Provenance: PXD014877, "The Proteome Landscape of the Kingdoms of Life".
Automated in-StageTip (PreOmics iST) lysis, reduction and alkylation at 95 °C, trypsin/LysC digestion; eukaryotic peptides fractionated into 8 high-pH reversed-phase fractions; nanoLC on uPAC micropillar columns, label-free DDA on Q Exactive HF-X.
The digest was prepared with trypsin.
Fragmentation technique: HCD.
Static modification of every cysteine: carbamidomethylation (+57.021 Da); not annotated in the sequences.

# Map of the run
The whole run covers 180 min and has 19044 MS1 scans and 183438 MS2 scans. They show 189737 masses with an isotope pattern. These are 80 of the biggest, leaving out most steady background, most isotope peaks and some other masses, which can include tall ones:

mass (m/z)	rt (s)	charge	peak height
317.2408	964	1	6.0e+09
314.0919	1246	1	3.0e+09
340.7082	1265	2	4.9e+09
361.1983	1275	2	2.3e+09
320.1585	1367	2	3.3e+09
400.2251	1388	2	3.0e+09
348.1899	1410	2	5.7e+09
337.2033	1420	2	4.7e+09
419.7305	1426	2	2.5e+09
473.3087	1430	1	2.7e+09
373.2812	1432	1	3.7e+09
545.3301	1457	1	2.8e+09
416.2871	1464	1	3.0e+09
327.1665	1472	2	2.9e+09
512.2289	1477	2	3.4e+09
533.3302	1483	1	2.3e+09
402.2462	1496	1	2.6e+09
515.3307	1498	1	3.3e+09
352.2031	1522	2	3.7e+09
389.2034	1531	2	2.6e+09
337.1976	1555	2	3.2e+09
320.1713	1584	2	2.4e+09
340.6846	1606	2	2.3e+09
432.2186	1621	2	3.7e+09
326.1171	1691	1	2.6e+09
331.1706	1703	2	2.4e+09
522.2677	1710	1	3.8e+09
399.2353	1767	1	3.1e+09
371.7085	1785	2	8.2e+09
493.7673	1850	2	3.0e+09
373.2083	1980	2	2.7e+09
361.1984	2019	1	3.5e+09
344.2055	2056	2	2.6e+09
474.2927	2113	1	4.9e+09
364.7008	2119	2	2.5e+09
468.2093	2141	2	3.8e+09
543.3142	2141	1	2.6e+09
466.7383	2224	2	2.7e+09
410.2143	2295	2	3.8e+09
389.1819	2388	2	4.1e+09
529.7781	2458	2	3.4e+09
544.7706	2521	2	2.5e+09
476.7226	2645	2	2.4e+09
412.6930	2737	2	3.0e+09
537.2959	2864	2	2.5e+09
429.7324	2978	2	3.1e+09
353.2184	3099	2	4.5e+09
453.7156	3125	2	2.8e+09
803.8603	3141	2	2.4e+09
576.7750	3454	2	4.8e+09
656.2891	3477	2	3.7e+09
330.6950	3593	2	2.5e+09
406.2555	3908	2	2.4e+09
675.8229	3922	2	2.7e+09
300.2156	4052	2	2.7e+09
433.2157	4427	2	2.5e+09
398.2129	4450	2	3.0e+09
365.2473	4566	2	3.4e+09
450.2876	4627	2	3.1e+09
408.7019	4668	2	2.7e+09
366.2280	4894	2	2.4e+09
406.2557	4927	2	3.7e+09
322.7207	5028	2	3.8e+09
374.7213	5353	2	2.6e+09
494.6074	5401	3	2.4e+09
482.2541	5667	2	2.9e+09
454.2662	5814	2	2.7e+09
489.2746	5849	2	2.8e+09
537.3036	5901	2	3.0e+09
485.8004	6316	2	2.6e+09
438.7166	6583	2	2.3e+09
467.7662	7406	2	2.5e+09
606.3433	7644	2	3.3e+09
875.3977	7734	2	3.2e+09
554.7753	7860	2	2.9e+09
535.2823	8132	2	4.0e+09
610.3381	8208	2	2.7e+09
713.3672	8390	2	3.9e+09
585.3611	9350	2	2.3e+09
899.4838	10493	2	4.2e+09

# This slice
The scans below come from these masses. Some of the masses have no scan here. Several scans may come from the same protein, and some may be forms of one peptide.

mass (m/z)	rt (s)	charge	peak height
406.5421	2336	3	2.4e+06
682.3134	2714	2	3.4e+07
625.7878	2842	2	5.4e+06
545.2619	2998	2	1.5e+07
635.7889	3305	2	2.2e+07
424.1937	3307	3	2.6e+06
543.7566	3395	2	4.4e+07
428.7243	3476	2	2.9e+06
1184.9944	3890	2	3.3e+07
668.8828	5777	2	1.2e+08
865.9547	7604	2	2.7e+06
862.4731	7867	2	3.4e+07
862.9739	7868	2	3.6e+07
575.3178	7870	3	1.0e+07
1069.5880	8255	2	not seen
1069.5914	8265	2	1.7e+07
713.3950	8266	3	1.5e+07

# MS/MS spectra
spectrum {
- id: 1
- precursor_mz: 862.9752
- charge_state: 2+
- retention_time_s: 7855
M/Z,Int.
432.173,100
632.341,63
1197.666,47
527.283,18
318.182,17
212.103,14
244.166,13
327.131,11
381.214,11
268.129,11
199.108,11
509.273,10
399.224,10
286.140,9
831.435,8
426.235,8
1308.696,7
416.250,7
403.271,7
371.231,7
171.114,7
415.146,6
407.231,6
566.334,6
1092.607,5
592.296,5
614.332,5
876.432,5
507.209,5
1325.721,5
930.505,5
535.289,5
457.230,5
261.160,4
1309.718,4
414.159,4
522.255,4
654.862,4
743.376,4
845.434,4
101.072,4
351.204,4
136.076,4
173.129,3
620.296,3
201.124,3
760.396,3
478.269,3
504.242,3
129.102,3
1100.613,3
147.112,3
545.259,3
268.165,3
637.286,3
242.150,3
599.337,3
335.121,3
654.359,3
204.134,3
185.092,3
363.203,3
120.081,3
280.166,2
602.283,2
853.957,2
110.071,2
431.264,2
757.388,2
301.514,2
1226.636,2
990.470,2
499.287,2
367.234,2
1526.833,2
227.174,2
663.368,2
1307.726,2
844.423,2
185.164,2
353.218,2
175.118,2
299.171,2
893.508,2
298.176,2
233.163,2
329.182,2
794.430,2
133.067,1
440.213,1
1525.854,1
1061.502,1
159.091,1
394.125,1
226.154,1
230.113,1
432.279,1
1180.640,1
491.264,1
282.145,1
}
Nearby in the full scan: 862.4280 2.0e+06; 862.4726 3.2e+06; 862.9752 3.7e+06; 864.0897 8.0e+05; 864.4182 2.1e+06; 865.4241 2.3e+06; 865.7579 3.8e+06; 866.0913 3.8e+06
Suggested sequence: TPSIQPGLVAQPPSFGK with an M+1 precursor [99%]
Peak labels: 632.341 is y6, 1197.666 is y12, 527.283 is b5, 381.214 is b4-18, 268.129 is b3-18, 199.108 is b2, 509.273 is b5-18, 399.224 is b4, 286.140 is b3, 831.435 is y8, 426.235 is int PSIQ, 1308.696 is y13-17, 371.231 is a4, 171.114 is a2, 566.334 is int PGLVAQ, 1092.607 is b11, 614.332 is y6-18, 1325.721 is y13, 930.505 is y9, 535.289 is y5, 654.862 is y13-18^2+ iso1, 743.376 is y7-17, 101.072 is immonium Q, 351.204 is y3, 173.129 is int SI-28, 201.124 is int SI, 760.396 is y7, 129.102 is y1-18, 1100.613 is y11, 147.112 is y1, 268.165 is int PGL, 242.150 is int IQ, 599.337 is y12^2+, 654.359 is y13-18^2+, 204.134 is y2, 185.092 is int PS, 120.081 is immonium F, 280.166 is int PSI-18, 853.957 is p-17^2+, 499.287 is a5, 367.234 is int PGLV, 663.368 is y13^2+, 299.171 is int VAQ, 893.508 is b9, 298.176 is int PSI, 329.182 is int SIQ, 1525.854 is y15, 1180.640 is y12-17, 282.145 is int PPS

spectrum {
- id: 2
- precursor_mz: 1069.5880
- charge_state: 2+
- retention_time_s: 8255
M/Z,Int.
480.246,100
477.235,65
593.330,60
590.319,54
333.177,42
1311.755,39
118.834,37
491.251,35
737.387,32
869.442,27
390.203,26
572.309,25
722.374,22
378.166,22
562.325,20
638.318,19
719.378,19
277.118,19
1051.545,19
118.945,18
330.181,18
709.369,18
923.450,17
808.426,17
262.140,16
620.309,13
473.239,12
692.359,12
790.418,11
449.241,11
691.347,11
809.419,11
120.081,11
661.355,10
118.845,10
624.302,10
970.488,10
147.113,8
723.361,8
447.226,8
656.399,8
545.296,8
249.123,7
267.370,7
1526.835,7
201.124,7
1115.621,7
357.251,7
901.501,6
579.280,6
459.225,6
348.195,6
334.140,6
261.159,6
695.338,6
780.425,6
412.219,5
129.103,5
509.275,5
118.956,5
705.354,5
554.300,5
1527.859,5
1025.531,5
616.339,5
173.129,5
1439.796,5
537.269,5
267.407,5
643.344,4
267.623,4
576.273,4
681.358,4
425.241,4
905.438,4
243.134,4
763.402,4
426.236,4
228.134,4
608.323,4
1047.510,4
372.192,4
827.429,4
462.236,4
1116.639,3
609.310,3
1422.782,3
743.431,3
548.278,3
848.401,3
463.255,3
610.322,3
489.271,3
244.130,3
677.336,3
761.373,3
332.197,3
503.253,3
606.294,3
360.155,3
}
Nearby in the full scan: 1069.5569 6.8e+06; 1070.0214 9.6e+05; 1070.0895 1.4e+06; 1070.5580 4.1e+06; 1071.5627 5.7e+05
Suggested sequence: TVSGGPLSQPVTLSASPTTPLK [90%]
Peak labels: 1311.755 is y13, 809.419 is b9-18, 147.113 is y1, 656.399 is y6, 1526.835 is y15, 201.124 is b2, 357.251 is y3, 901.501 is y9, 129.103 is y1-18, 173.129 is a2, 681.358 is b8-18, 827.429 is b9, 1422.782 is y14-17, 743.431 is y7

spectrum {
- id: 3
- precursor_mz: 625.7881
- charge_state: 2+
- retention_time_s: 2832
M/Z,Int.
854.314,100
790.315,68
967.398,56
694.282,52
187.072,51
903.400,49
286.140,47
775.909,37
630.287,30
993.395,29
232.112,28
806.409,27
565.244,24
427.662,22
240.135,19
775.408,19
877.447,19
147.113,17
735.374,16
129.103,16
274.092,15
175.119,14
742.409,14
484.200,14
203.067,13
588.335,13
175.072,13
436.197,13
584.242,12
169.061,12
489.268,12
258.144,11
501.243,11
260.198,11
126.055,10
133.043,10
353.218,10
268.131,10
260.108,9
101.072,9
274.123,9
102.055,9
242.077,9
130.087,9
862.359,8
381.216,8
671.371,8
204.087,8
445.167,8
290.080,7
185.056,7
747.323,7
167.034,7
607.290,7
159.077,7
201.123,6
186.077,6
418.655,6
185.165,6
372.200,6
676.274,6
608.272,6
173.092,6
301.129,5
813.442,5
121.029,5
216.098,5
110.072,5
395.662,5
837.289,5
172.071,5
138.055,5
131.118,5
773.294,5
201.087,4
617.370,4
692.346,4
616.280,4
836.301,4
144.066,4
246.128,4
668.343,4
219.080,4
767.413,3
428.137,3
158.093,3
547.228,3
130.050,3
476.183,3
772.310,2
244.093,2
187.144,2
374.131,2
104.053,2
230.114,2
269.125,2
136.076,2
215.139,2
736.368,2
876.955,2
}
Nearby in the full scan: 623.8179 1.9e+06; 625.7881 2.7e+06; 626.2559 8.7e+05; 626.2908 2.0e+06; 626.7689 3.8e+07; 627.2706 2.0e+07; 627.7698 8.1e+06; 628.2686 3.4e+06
Suggested sequence: DSGNAAM[Oxidation]VNDLK [90%]
Peak labels: 806.409 is y7, 877.447 is y8, 147.113 is y1, 735.374 is y6, 129.103 is y1-18, 742.409 is y7-64, 203.067 is b2, 588.335 is y5, 175.072 is a2, 489.268 is y4, 260.198 is y2, 242.077 is b3-18, 130.087 is y1-17, 671.371 is y6-64, 445.167 is b5, 185.056 is b2-18, 428.137 is b5-17, 374.131 is b4, 104.053 is immonium M
Probable co-eluting peptide: EGVLCEENM[Oxidation]R [z=2] - 175.119 is y1, 187.072 is b2, 286.140 is b3, 436.197 is y3, 565.244 is y4, 694.282 is y5, 854.314 is y6, 967.398 is y7

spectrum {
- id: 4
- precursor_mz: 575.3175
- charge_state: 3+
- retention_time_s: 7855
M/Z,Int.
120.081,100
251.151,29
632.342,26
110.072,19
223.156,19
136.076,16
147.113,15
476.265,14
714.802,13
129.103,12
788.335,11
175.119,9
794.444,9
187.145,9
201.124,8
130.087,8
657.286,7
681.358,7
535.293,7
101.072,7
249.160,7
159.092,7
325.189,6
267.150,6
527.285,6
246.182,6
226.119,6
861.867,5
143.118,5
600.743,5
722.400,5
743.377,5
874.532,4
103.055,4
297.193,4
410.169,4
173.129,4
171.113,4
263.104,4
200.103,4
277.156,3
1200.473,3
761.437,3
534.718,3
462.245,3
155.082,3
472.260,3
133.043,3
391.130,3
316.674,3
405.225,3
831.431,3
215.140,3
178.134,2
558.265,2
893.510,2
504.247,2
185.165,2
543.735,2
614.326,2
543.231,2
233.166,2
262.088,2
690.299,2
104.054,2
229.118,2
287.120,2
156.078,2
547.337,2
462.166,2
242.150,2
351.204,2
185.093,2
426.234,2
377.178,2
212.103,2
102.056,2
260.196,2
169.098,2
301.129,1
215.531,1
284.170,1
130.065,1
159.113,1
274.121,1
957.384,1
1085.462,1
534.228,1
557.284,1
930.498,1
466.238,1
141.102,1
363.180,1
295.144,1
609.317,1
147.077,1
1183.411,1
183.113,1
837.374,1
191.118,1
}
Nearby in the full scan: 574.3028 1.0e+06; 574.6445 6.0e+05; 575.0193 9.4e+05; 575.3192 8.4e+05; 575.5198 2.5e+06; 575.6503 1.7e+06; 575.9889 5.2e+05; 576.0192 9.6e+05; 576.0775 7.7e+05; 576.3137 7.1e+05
Suggested sequence: TPSIQPGLVAQPPSFGK [99%]
Peak labels: 120.081 is immonium F, 632.342 is y6, 147.113 is y1, 129.103 is y1-18, 794.444 is b8, 130.087 is y1-17, 681.358 is b7, 535.293 is y5, 101.072 is immonium Q, 527.285 is b5, 743.377 is y7-17, 171.113 is a2, 316.674 is y6^2+, 831.431 is y8, 893.510 is b9, 614.326 is y6-18, 351.204 is y3, 426.234 is int PSIQ, 930.498 is y9

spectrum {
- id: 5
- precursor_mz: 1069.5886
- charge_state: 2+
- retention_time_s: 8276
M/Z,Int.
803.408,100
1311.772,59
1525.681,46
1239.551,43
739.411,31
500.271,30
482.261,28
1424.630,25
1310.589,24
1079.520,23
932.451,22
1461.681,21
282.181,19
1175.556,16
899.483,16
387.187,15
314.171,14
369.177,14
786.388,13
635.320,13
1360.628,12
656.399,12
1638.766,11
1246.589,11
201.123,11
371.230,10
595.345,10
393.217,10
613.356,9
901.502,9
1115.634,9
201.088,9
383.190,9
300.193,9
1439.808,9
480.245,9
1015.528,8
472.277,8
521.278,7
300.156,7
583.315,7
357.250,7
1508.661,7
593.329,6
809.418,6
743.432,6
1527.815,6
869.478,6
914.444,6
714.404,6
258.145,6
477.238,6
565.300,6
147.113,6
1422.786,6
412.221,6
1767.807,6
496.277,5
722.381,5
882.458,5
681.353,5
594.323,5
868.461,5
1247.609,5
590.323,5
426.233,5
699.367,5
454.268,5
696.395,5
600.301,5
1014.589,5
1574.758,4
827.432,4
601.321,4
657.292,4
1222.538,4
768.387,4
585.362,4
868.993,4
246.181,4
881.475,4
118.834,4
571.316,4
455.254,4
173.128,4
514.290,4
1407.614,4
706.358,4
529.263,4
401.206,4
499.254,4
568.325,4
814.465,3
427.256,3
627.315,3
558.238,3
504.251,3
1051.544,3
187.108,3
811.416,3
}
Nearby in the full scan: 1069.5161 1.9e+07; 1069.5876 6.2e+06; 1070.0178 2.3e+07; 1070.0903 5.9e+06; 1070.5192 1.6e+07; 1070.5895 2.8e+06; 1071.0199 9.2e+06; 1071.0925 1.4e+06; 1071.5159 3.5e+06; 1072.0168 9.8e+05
Same precursor as scan 2 and at about the same time. Shared peaks include scan 2's b2, b9, y1, y3, y6, y7, y9 and y13.
Suggested sequence: TVSGGPLSQPVTLSASPTTPLK [99%]
Peak labels: 1311.772 is y13, 656.399 is y6, 201.123 is b2, 901.502 is y9, 1115.634 is y11, 1439.808 is y14, 357.250 is y3, 809.418 is b9-18, 743.432 is y7, 147.113 is y1, 1422.786 is y14-17, 681.353 is b8-18, 594.323 is b7-18, 699.367 is b8, 1014.589 is y10, 827.432 is b9, 868.993 is y17^2+, 173.128 is a2, 499.254 is b6, 814.465 is y8

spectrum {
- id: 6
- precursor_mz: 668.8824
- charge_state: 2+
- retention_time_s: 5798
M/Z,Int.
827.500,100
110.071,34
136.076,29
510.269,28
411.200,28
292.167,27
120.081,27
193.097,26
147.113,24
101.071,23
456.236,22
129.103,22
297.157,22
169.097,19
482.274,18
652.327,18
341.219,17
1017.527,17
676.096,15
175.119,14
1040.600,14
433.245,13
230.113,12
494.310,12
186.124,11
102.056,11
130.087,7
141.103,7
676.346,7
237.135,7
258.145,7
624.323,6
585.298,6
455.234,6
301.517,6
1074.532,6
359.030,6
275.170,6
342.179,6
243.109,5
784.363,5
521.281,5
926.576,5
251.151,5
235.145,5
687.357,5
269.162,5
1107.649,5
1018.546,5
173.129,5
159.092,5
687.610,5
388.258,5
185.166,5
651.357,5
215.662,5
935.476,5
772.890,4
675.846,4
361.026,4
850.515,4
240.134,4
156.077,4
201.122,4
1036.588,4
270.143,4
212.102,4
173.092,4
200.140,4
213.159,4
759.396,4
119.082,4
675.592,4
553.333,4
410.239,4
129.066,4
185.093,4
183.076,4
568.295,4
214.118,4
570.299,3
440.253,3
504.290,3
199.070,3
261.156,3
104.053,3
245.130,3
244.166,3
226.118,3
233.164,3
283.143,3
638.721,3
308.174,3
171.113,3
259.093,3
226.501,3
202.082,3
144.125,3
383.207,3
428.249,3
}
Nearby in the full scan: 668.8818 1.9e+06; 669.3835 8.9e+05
Suggested sequence: PAQNVPAASLLQK [99%]
Peak labels: 827.500 is y8, 510.269 is b5, 411.200 is b4, 147.113 is y1, 101.071 is immonium Q, 129.103 is y1-18, 297.157 is b3, 169.097 is b2, 482.274 is a5, 230.113 is int AAS, 130.087 is y1-17, 141.103 is a2, 258.145 is y2-17, 275.170 is y2, 342.179 is int QNV, 926.576 is y9, 269.162 is a3, 388.258 is y3, 240.134 is int PAA, 212.102 is int AAS-18, 553.333 is int PAASLL, 440.253 is int PAASL, 383.207 is a4

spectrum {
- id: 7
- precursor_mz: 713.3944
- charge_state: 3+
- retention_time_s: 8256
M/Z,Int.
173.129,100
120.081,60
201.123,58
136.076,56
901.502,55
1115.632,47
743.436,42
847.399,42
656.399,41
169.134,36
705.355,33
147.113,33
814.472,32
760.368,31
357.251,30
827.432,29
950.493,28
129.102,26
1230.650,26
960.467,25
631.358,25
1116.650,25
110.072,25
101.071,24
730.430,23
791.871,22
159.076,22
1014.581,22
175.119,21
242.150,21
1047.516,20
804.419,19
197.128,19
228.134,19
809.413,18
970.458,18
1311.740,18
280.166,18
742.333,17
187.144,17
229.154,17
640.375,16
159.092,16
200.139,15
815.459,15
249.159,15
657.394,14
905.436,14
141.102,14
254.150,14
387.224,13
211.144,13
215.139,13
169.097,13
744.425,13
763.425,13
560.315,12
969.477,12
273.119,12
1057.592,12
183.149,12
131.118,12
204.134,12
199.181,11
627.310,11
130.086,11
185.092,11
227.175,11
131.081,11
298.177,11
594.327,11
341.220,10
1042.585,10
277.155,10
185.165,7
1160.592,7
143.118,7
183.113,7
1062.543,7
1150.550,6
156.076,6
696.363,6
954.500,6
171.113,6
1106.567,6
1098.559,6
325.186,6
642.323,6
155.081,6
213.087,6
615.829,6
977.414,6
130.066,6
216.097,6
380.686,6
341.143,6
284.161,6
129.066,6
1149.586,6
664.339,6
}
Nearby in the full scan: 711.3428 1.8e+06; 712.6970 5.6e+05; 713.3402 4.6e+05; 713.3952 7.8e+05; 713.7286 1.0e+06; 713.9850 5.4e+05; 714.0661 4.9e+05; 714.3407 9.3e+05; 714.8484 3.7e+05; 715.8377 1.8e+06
The same neutral mass as scan 2, at another charge and at about the same time. The peaks in common include scan 2's b2, b9, y1, y3, y6, y7, y9 and y13.
Suggested sequence: TVSGGPLSQPVTLSASPTTPLK [90%]
Peak labels: 173.129 is a2, 201.123 is b2, 901.502 is y9, 1115.632 is y11, 743.436 is y7, 656.399 is y6, 147.113 is y1, 814.472 is y8, 357.251 is y3, 827.432 is b9, 129.102 is y1-18, 101.071 is immonium Q, 1014.581 is y10, 809.413 is b9-18, 1311.740 is y13, 280.166 is int PLS-18, 130.086 is y1-17, 298.177 is int PLS, 594.327 is b7-18, 183.113 is b2-18, 325.186 is int QPV

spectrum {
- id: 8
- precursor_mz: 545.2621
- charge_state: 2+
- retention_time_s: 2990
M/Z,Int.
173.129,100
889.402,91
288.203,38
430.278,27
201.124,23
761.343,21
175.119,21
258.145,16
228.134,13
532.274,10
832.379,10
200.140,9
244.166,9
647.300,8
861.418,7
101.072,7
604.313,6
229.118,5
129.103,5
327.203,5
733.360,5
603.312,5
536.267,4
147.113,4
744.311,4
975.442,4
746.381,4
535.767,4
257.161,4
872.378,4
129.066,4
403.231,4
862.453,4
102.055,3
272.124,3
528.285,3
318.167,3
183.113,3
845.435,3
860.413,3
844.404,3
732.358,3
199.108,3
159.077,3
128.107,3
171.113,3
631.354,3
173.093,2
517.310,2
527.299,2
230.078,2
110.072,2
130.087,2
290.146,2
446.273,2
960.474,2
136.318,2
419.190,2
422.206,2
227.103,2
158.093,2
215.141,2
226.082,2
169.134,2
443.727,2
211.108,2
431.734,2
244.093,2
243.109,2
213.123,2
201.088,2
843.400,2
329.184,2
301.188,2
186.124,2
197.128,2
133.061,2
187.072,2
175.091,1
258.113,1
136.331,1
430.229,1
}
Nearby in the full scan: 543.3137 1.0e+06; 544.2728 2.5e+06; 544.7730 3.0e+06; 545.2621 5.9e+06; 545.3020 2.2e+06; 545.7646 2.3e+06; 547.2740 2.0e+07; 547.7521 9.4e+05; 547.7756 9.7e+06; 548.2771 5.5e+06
Suggested sequence: SLGANDEDIR [99%]
Peak labels: 173.129 is a2, 889.402 is y8, 288.203 is y2, 201.124 is b2, 761.343 is y6, 175.119 is y1, 258.145 is b3, 532.274 is y4, 832.379 is y7, 647.300 is y5, 101.072 is int GA-28, 229.118 is int DI, 744.311 is y6-17, 872.378 is y8-17, 129.066 is int GA, 403.231 is y3, 102.055 is immonium E, 183.113 is b2-18, 171.113 is int LG, 230.078 is int ND, 158.093 is y1-17, 243.109 is int GAN, 329.184 is b4, 301.188 is a4

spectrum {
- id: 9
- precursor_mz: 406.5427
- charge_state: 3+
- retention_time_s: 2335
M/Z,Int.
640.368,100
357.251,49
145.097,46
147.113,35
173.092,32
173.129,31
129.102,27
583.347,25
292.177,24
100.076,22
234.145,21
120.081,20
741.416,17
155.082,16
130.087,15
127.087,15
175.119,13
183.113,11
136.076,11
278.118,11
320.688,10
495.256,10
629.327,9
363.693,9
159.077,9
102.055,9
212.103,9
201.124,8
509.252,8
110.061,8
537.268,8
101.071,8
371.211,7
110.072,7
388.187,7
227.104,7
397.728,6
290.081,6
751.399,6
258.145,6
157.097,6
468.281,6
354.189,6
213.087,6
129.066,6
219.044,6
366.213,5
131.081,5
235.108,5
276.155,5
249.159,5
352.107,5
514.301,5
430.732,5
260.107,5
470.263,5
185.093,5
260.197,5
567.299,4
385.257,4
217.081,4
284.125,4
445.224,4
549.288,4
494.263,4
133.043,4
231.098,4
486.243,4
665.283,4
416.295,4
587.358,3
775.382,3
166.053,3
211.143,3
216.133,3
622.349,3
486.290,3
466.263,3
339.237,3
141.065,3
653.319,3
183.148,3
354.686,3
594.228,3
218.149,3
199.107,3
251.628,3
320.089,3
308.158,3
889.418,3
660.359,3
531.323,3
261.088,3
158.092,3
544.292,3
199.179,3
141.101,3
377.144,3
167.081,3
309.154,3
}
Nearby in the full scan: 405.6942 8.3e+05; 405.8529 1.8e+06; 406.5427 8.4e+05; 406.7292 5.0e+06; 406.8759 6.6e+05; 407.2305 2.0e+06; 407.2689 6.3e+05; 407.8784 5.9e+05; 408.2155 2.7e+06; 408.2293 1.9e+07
Against scan 8, the neutral mass is about 128.10 Da heavier. Recurring here: that scan's b2 and b3. Moved by the same mass: that scan's y2 to 416.295 (y3 here), y3 to 531.323 (y4 here), y4 to 660.359 (y5 here), y5 to 775.382 (y6 here).
Suggested sequence: SLGANDEDIRK [90%]
Peak labels: 147.113 is y1, 173.129 is a2, 129.102 is y1-18, 130.087 is y1-17, 183.113 is b2-18, 102.055 is immonium E, 201.124 is b2, 509.252 is y9^2+, 258.145 is b3, 514.301 is y4-17, 445.224 is y7^2+, 416.295 is y3, 775.382 is y6, 660.359 is y5, 531.323 is y4

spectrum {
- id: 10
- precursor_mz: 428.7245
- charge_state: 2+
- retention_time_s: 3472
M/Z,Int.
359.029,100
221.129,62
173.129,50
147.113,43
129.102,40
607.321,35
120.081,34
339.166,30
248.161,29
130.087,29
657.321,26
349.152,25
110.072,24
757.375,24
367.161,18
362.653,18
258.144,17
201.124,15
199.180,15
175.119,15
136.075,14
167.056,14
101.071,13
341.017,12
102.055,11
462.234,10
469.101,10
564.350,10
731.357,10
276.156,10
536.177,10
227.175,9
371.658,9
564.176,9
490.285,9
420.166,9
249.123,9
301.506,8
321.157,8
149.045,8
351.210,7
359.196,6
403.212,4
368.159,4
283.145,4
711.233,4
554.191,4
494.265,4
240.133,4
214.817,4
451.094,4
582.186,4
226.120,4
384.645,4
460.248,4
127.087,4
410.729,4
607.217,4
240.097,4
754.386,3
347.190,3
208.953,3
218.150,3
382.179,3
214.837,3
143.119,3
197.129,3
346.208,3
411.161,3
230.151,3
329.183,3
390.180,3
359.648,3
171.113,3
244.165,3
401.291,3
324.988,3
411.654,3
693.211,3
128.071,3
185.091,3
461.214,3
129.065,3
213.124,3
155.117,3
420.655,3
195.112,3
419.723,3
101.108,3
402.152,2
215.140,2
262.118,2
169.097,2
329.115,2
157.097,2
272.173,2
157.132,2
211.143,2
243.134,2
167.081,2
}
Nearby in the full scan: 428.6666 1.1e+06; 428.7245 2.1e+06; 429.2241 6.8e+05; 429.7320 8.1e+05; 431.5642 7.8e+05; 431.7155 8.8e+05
Suggested sequence: TFFNQAK with an M+1 precursor [99%]
Peak labels: 221.129 is a2, 147.113 is y1, 129.102 is y1-18, 607.321 is y5, 120.081 is immonium F, 130.087 is y1-17, 201.124 is y2-17, 101.071 is immonium Q, 249.123 is b2, 460.248 is y4, 754.386 is y6, 218.150 is y2, 346.208 is y3, 329.183 is y3-17, 390.180 is int FNQ, 461.214 is int FNQA, 101.108 is immonium K

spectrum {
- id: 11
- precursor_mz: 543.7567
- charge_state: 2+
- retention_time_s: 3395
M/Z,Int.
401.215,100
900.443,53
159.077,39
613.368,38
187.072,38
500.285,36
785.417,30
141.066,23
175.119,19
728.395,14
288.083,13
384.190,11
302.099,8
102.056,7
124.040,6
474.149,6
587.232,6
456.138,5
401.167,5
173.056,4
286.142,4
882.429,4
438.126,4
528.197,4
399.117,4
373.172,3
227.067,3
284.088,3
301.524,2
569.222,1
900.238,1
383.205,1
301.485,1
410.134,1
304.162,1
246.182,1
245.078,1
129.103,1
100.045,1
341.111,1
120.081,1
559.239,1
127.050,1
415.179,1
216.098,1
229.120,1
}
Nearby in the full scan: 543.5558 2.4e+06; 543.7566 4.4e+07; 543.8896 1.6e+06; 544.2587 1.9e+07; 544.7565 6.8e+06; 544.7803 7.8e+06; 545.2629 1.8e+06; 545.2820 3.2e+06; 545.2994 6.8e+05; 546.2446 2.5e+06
Suggested sequence: GEDGDLVPER [99%]
Peak labels: 401.215 is y3, 900.443 is y8, 159.077 is a2, 613.368 is y5, 187.072 is b2, 500.285 is y4, 785.417 is y7, 175.119 is y1, 728.395 is y6, 288.083 is int DGD, 384.190 is y3-17, 302.099 is b3, 102.056 is immonium E, 474.149 is b5, 587.232 is b6, 456.138 is b5-18, 401.167 is int DGDL, 173.056 is int DG, 286.142 is int GDL, 882.429 is y8-18, 227.067 is int ED-18, 284.088 is b3-18, 569.222 is b6-18, 383.205 is y3-18, 304.162 is y2, 245.078 is int ED, 341.111 is b4-18, 559.239 is a6, 229.120 is int DL

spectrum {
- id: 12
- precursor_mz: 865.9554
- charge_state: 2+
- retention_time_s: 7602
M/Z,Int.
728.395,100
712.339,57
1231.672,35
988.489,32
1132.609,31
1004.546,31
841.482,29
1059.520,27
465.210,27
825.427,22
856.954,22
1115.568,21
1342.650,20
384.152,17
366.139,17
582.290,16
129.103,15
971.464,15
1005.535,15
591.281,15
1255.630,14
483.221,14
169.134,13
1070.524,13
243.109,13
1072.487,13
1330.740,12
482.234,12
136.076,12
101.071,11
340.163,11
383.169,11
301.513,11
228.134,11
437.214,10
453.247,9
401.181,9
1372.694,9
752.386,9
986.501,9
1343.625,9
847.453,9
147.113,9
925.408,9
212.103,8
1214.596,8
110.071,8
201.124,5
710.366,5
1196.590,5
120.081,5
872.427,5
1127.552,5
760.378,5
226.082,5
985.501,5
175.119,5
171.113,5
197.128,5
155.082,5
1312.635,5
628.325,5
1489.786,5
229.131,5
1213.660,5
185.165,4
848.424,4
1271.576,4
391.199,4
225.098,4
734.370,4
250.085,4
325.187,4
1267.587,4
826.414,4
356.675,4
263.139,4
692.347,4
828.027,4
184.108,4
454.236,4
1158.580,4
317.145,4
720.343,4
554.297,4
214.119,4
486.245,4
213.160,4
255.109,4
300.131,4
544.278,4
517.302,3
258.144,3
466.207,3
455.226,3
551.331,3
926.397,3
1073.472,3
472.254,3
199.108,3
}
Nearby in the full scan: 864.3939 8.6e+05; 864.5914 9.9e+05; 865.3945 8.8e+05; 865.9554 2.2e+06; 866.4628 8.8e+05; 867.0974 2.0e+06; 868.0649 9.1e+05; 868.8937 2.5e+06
Suggested sequence: QNGTVVQYLPNLQEK [99%]
Peak labels: 728.395 is y6, 1231.672 is y10, 1132.609 is y9, 1004.546 is y8, 841.482 is y7, 856.954 is p-18^2+, 1115.568 is y9-17, 384.152 is b4-17, 582.290 is b6-17, 129.103 is y1-18, 483.221 is b5-17, 243.109 is b2, 1330.740 is y11, 482.234 is b5-18, 136.076 is immonium Y, 101.071 is a1, 383.169 is b4-18, 228.134 is int VQ, 453.247 is int PNLQ, 401.181 is b4, 986.501 is b9-17, 147.113 is y1, 212.103 is int PN, 201.124 is int TV, 872.427 is b8-18, 226.082 is b2-17, 985.501 is b9-18, 1213.660 is y10-18, 391.199 is int VQY, 225.098 is b2-18, 325.187 is int LPN, 184.108 is int PN-28, 300.131 is b3, 517.302 is y4, 258.144 is y2-18

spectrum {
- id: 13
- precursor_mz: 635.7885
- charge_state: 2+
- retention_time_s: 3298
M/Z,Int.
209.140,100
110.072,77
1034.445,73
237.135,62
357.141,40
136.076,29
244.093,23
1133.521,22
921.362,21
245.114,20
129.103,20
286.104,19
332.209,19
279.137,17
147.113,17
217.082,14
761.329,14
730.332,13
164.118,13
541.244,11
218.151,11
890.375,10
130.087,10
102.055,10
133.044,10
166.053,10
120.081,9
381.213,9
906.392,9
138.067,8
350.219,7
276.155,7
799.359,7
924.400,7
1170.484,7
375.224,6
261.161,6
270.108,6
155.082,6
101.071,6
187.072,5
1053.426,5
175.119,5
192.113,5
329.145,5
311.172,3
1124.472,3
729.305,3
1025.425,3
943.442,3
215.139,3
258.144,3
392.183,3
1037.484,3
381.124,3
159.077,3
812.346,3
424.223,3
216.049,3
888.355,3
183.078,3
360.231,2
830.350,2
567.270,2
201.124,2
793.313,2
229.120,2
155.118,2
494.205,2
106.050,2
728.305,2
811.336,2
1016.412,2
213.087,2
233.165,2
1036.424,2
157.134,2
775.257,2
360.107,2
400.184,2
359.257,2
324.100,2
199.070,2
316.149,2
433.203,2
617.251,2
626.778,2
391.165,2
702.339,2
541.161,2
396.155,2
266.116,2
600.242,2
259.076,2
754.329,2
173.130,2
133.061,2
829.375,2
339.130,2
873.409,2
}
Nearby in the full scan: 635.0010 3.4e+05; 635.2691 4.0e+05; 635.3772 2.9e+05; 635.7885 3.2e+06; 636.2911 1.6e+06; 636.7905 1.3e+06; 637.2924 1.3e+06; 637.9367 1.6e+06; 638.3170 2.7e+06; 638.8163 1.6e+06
Suggested sequence: HVLCGYCYAK [99%]
Peak labels: 209.140 is a2, 110.072 is immonium H, 1034.445 is y8, 237.135 is b2, 136.076 is immonium Y, 1133.521 is y9, 921.362 is y7, 129.103 is y1-18, 332.209 is b3-18, 147.113 is y1, 761.329 is y6, 730.332 is b6, 541.244 is y4, 218.151 is y2, 890.375 is b7, 130.087 is y1-17, 133.044 is immonium C(cam), 381.213 is y3, 350.219 is b3, 1053.426 is b8, 1124.472 is b9, 381.124 is int CGY, 567.270 is b5, 201.124 is y2-17, 494.205 is int LCGY, 324.100 is int YC, 626.778 is p-18^2+, 702.339 is a6

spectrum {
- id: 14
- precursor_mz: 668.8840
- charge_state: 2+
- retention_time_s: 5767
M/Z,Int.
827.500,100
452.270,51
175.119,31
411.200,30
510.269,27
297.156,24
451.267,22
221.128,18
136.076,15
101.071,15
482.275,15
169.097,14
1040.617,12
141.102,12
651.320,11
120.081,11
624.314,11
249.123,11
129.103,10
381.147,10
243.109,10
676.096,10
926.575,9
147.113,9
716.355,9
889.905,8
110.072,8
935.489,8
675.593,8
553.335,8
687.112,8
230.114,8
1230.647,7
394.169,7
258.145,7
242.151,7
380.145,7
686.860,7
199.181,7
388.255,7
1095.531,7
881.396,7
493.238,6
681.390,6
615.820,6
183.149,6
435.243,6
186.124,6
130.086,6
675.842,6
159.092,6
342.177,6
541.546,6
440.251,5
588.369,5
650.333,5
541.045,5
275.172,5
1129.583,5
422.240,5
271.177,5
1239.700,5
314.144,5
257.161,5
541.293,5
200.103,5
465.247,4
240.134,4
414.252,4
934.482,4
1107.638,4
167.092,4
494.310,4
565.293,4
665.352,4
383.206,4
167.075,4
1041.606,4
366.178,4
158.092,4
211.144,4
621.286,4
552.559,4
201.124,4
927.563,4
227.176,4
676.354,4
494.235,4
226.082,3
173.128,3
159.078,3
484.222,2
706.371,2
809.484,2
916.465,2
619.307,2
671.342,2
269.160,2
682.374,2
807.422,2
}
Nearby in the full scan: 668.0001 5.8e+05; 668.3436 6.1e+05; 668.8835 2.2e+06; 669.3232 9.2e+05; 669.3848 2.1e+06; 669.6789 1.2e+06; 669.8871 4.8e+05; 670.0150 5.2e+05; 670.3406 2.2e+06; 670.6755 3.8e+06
The same precursor as scan 6. Shared peaks include scan 6's b3, b4, b5, y1, y2, y3, y8 and y9.
Suggested sequence: PAQNVPAASLLQK [99%]
Peak labels: 827.500 is y8, 411.200 is b4, 510.269 is b5, 297.156 is b3, 101.071 is immonium Q, 482.275 is a5, 169.097 is b2, 1040.617 is y10, 141.102 is a2, 129.103 is y1-18, 926.575 is y9, 147.113 is y1, 553.335 is int PAASLL, 230.114 is int AAS, 394.169 is b4-17, 258.145 is y2-17, 388.255 is y3, 493.238 is b5-17, 130.086 is y1-17, 342.177 is int QNV, 440.251 is int PAASL, 588.369 is y5, 275.172 is y2, 1239.700 is y12, 314.144 is int AQN, 257.161 is y2-18, 240.134 is int PAA, 414.252 is y8^2+, 383.206 is a4, 809.484 is y8-18, 269.160 is a3

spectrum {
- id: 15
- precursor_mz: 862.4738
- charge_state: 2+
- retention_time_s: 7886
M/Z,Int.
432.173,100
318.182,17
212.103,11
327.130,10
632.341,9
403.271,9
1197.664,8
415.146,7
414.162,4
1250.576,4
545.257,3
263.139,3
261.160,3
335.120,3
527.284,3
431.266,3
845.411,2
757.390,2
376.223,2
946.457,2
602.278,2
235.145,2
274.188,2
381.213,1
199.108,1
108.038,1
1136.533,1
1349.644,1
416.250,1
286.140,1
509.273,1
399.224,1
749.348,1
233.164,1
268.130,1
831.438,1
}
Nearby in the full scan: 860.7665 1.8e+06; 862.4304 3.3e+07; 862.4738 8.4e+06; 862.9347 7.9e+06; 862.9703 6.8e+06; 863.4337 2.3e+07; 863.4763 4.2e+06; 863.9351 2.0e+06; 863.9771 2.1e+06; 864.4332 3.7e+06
Same neutral mass as scan 4, at another charge. Shared peaks include that scan's b5, y6 and y8.
Suggested sequence: TPSIQPGLVAQPPSFGK [90%]
Peak labels: 632.341 is y6, 1197.664 is y12, 527.284 is b5, 381.213 is b4-18, 199.108 is b2, 286.140 is b3, 509.273 is b5-18, 399.224 is b4, 268.130 is b3-18, 831.438 is y8

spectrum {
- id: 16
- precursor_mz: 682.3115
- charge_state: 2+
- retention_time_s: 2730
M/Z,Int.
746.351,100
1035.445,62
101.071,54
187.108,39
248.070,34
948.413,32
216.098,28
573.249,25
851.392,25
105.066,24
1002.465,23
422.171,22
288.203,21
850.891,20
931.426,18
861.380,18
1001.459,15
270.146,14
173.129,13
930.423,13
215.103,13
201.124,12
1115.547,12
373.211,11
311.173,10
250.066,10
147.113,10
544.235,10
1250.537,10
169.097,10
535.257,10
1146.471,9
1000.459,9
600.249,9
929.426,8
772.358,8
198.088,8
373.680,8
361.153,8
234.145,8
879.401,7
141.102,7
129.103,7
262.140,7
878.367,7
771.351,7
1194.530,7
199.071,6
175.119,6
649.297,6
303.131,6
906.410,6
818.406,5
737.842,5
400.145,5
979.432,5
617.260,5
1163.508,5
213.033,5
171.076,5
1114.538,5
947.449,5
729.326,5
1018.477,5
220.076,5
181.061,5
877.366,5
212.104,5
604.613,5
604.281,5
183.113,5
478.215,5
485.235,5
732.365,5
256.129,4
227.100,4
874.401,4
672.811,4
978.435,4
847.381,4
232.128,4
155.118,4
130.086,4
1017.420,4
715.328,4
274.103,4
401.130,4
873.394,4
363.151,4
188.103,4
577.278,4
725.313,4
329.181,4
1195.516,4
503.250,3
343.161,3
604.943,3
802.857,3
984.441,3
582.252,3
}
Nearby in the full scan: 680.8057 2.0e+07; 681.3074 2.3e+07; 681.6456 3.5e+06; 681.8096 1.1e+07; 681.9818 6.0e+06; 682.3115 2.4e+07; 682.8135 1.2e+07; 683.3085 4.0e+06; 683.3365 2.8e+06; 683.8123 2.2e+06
Suggested sequence: LSQSSDPNLCDK [99%]
Peak labels: 746.351 is y6, 1035.445 is y9, 101.071 is immonium Q, 948.413 is y8, 573.249 is y10-18^2+, 422.171 is y3, 861.380 is y7, 173.129 is a2, 201.124 is b2, 311.173 is b3-18, 147.113 is y1, 1250.537 is y11, 535.257 is y4, 1146.471 is y10-17, 600.249 is int PNLCD, 373.680 is y6^2+, 129.103 is y1-18, 262.140 is y2, 649.297 is y5, 303.131 is int SQS, 617.260 is y11-17^2+, 1163.508 is y10, 729.326 is y6-17, 183.113 is b2-18, 485.235 is b5-18, 130.086 is y1-17, 715.328 is b7, 329.181 is b3, 503.250 is b5, 582.252 is y10^2+
Probable co-eluting peptide: TGDAAEGTDLGAER [z=2] - 175.119 is y1, 274.103 is b3, 818.406 is y8, 947.449 is y9, 1018.477 is y10

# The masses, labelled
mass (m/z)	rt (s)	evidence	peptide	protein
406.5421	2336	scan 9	SLGANDEDIRK	ARMC8
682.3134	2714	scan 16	LSQSSDPNLCDK	ARMC8
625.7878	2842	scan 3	DSGNAAM[Oxidation]VNDLK	NUP214
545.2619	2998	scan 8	SLGANDEDIR	ARMC8
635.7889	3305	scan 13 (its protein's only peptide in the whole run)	HVLCGYCYAK	MRPL32 (rests on one peptide)
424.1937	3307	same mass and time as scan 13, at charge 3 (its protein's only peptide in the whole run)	HVLCGYCYAK	MRPL32 (rests on one peptide)
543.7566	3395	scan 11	GEDGDLVPER	NUP214
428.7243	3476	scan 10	TFFNQAK with an M+1 precursor	NUP214
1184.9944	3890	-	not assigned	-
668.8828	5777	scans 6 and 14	PAQNVPAASLLQK	NUP214
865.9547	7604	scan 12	QNGTVVQYLPNLQEK	NUP214
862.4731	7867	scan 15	TPSIQPGLVAQPPSFGK	NUP214
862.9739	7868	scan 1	TPSIQPGLVAQPPSFGK with an M+1 precursor	NUP214
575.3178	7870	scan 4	TPSIQPGLVAQPPSFGK	NUP214
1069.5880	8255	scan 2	TVSGGPLSQPVTLSASPTTPLK	NUP214
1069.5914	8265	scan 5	TVSGGPLSQPVTLSASPTTPLK	NUP214
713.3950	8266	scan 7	TVSGGPLSQPVTLSASPTTPLK	NUP214

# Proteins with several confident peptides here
- Scans 1, 2, 3, 4, 5, 6, 7, 10, 11, 12, 14 and 15: 7 peptides of Nuclear pore complex protein Nup214 (NUP214, A0A8V1AHN3). These scans cover residues 2-11, 126-132, 146-157, 213-227, 610-631, 643-655 and 1013-1029 of its 2080 residues.
- Scans 8, 9 and 16: 3 peptides of Armadillo repeat-containing protein 8 (ARMC8, A0A8V0ZS10). These scans cover residues 387-397 and 672-683 of its 693 residues.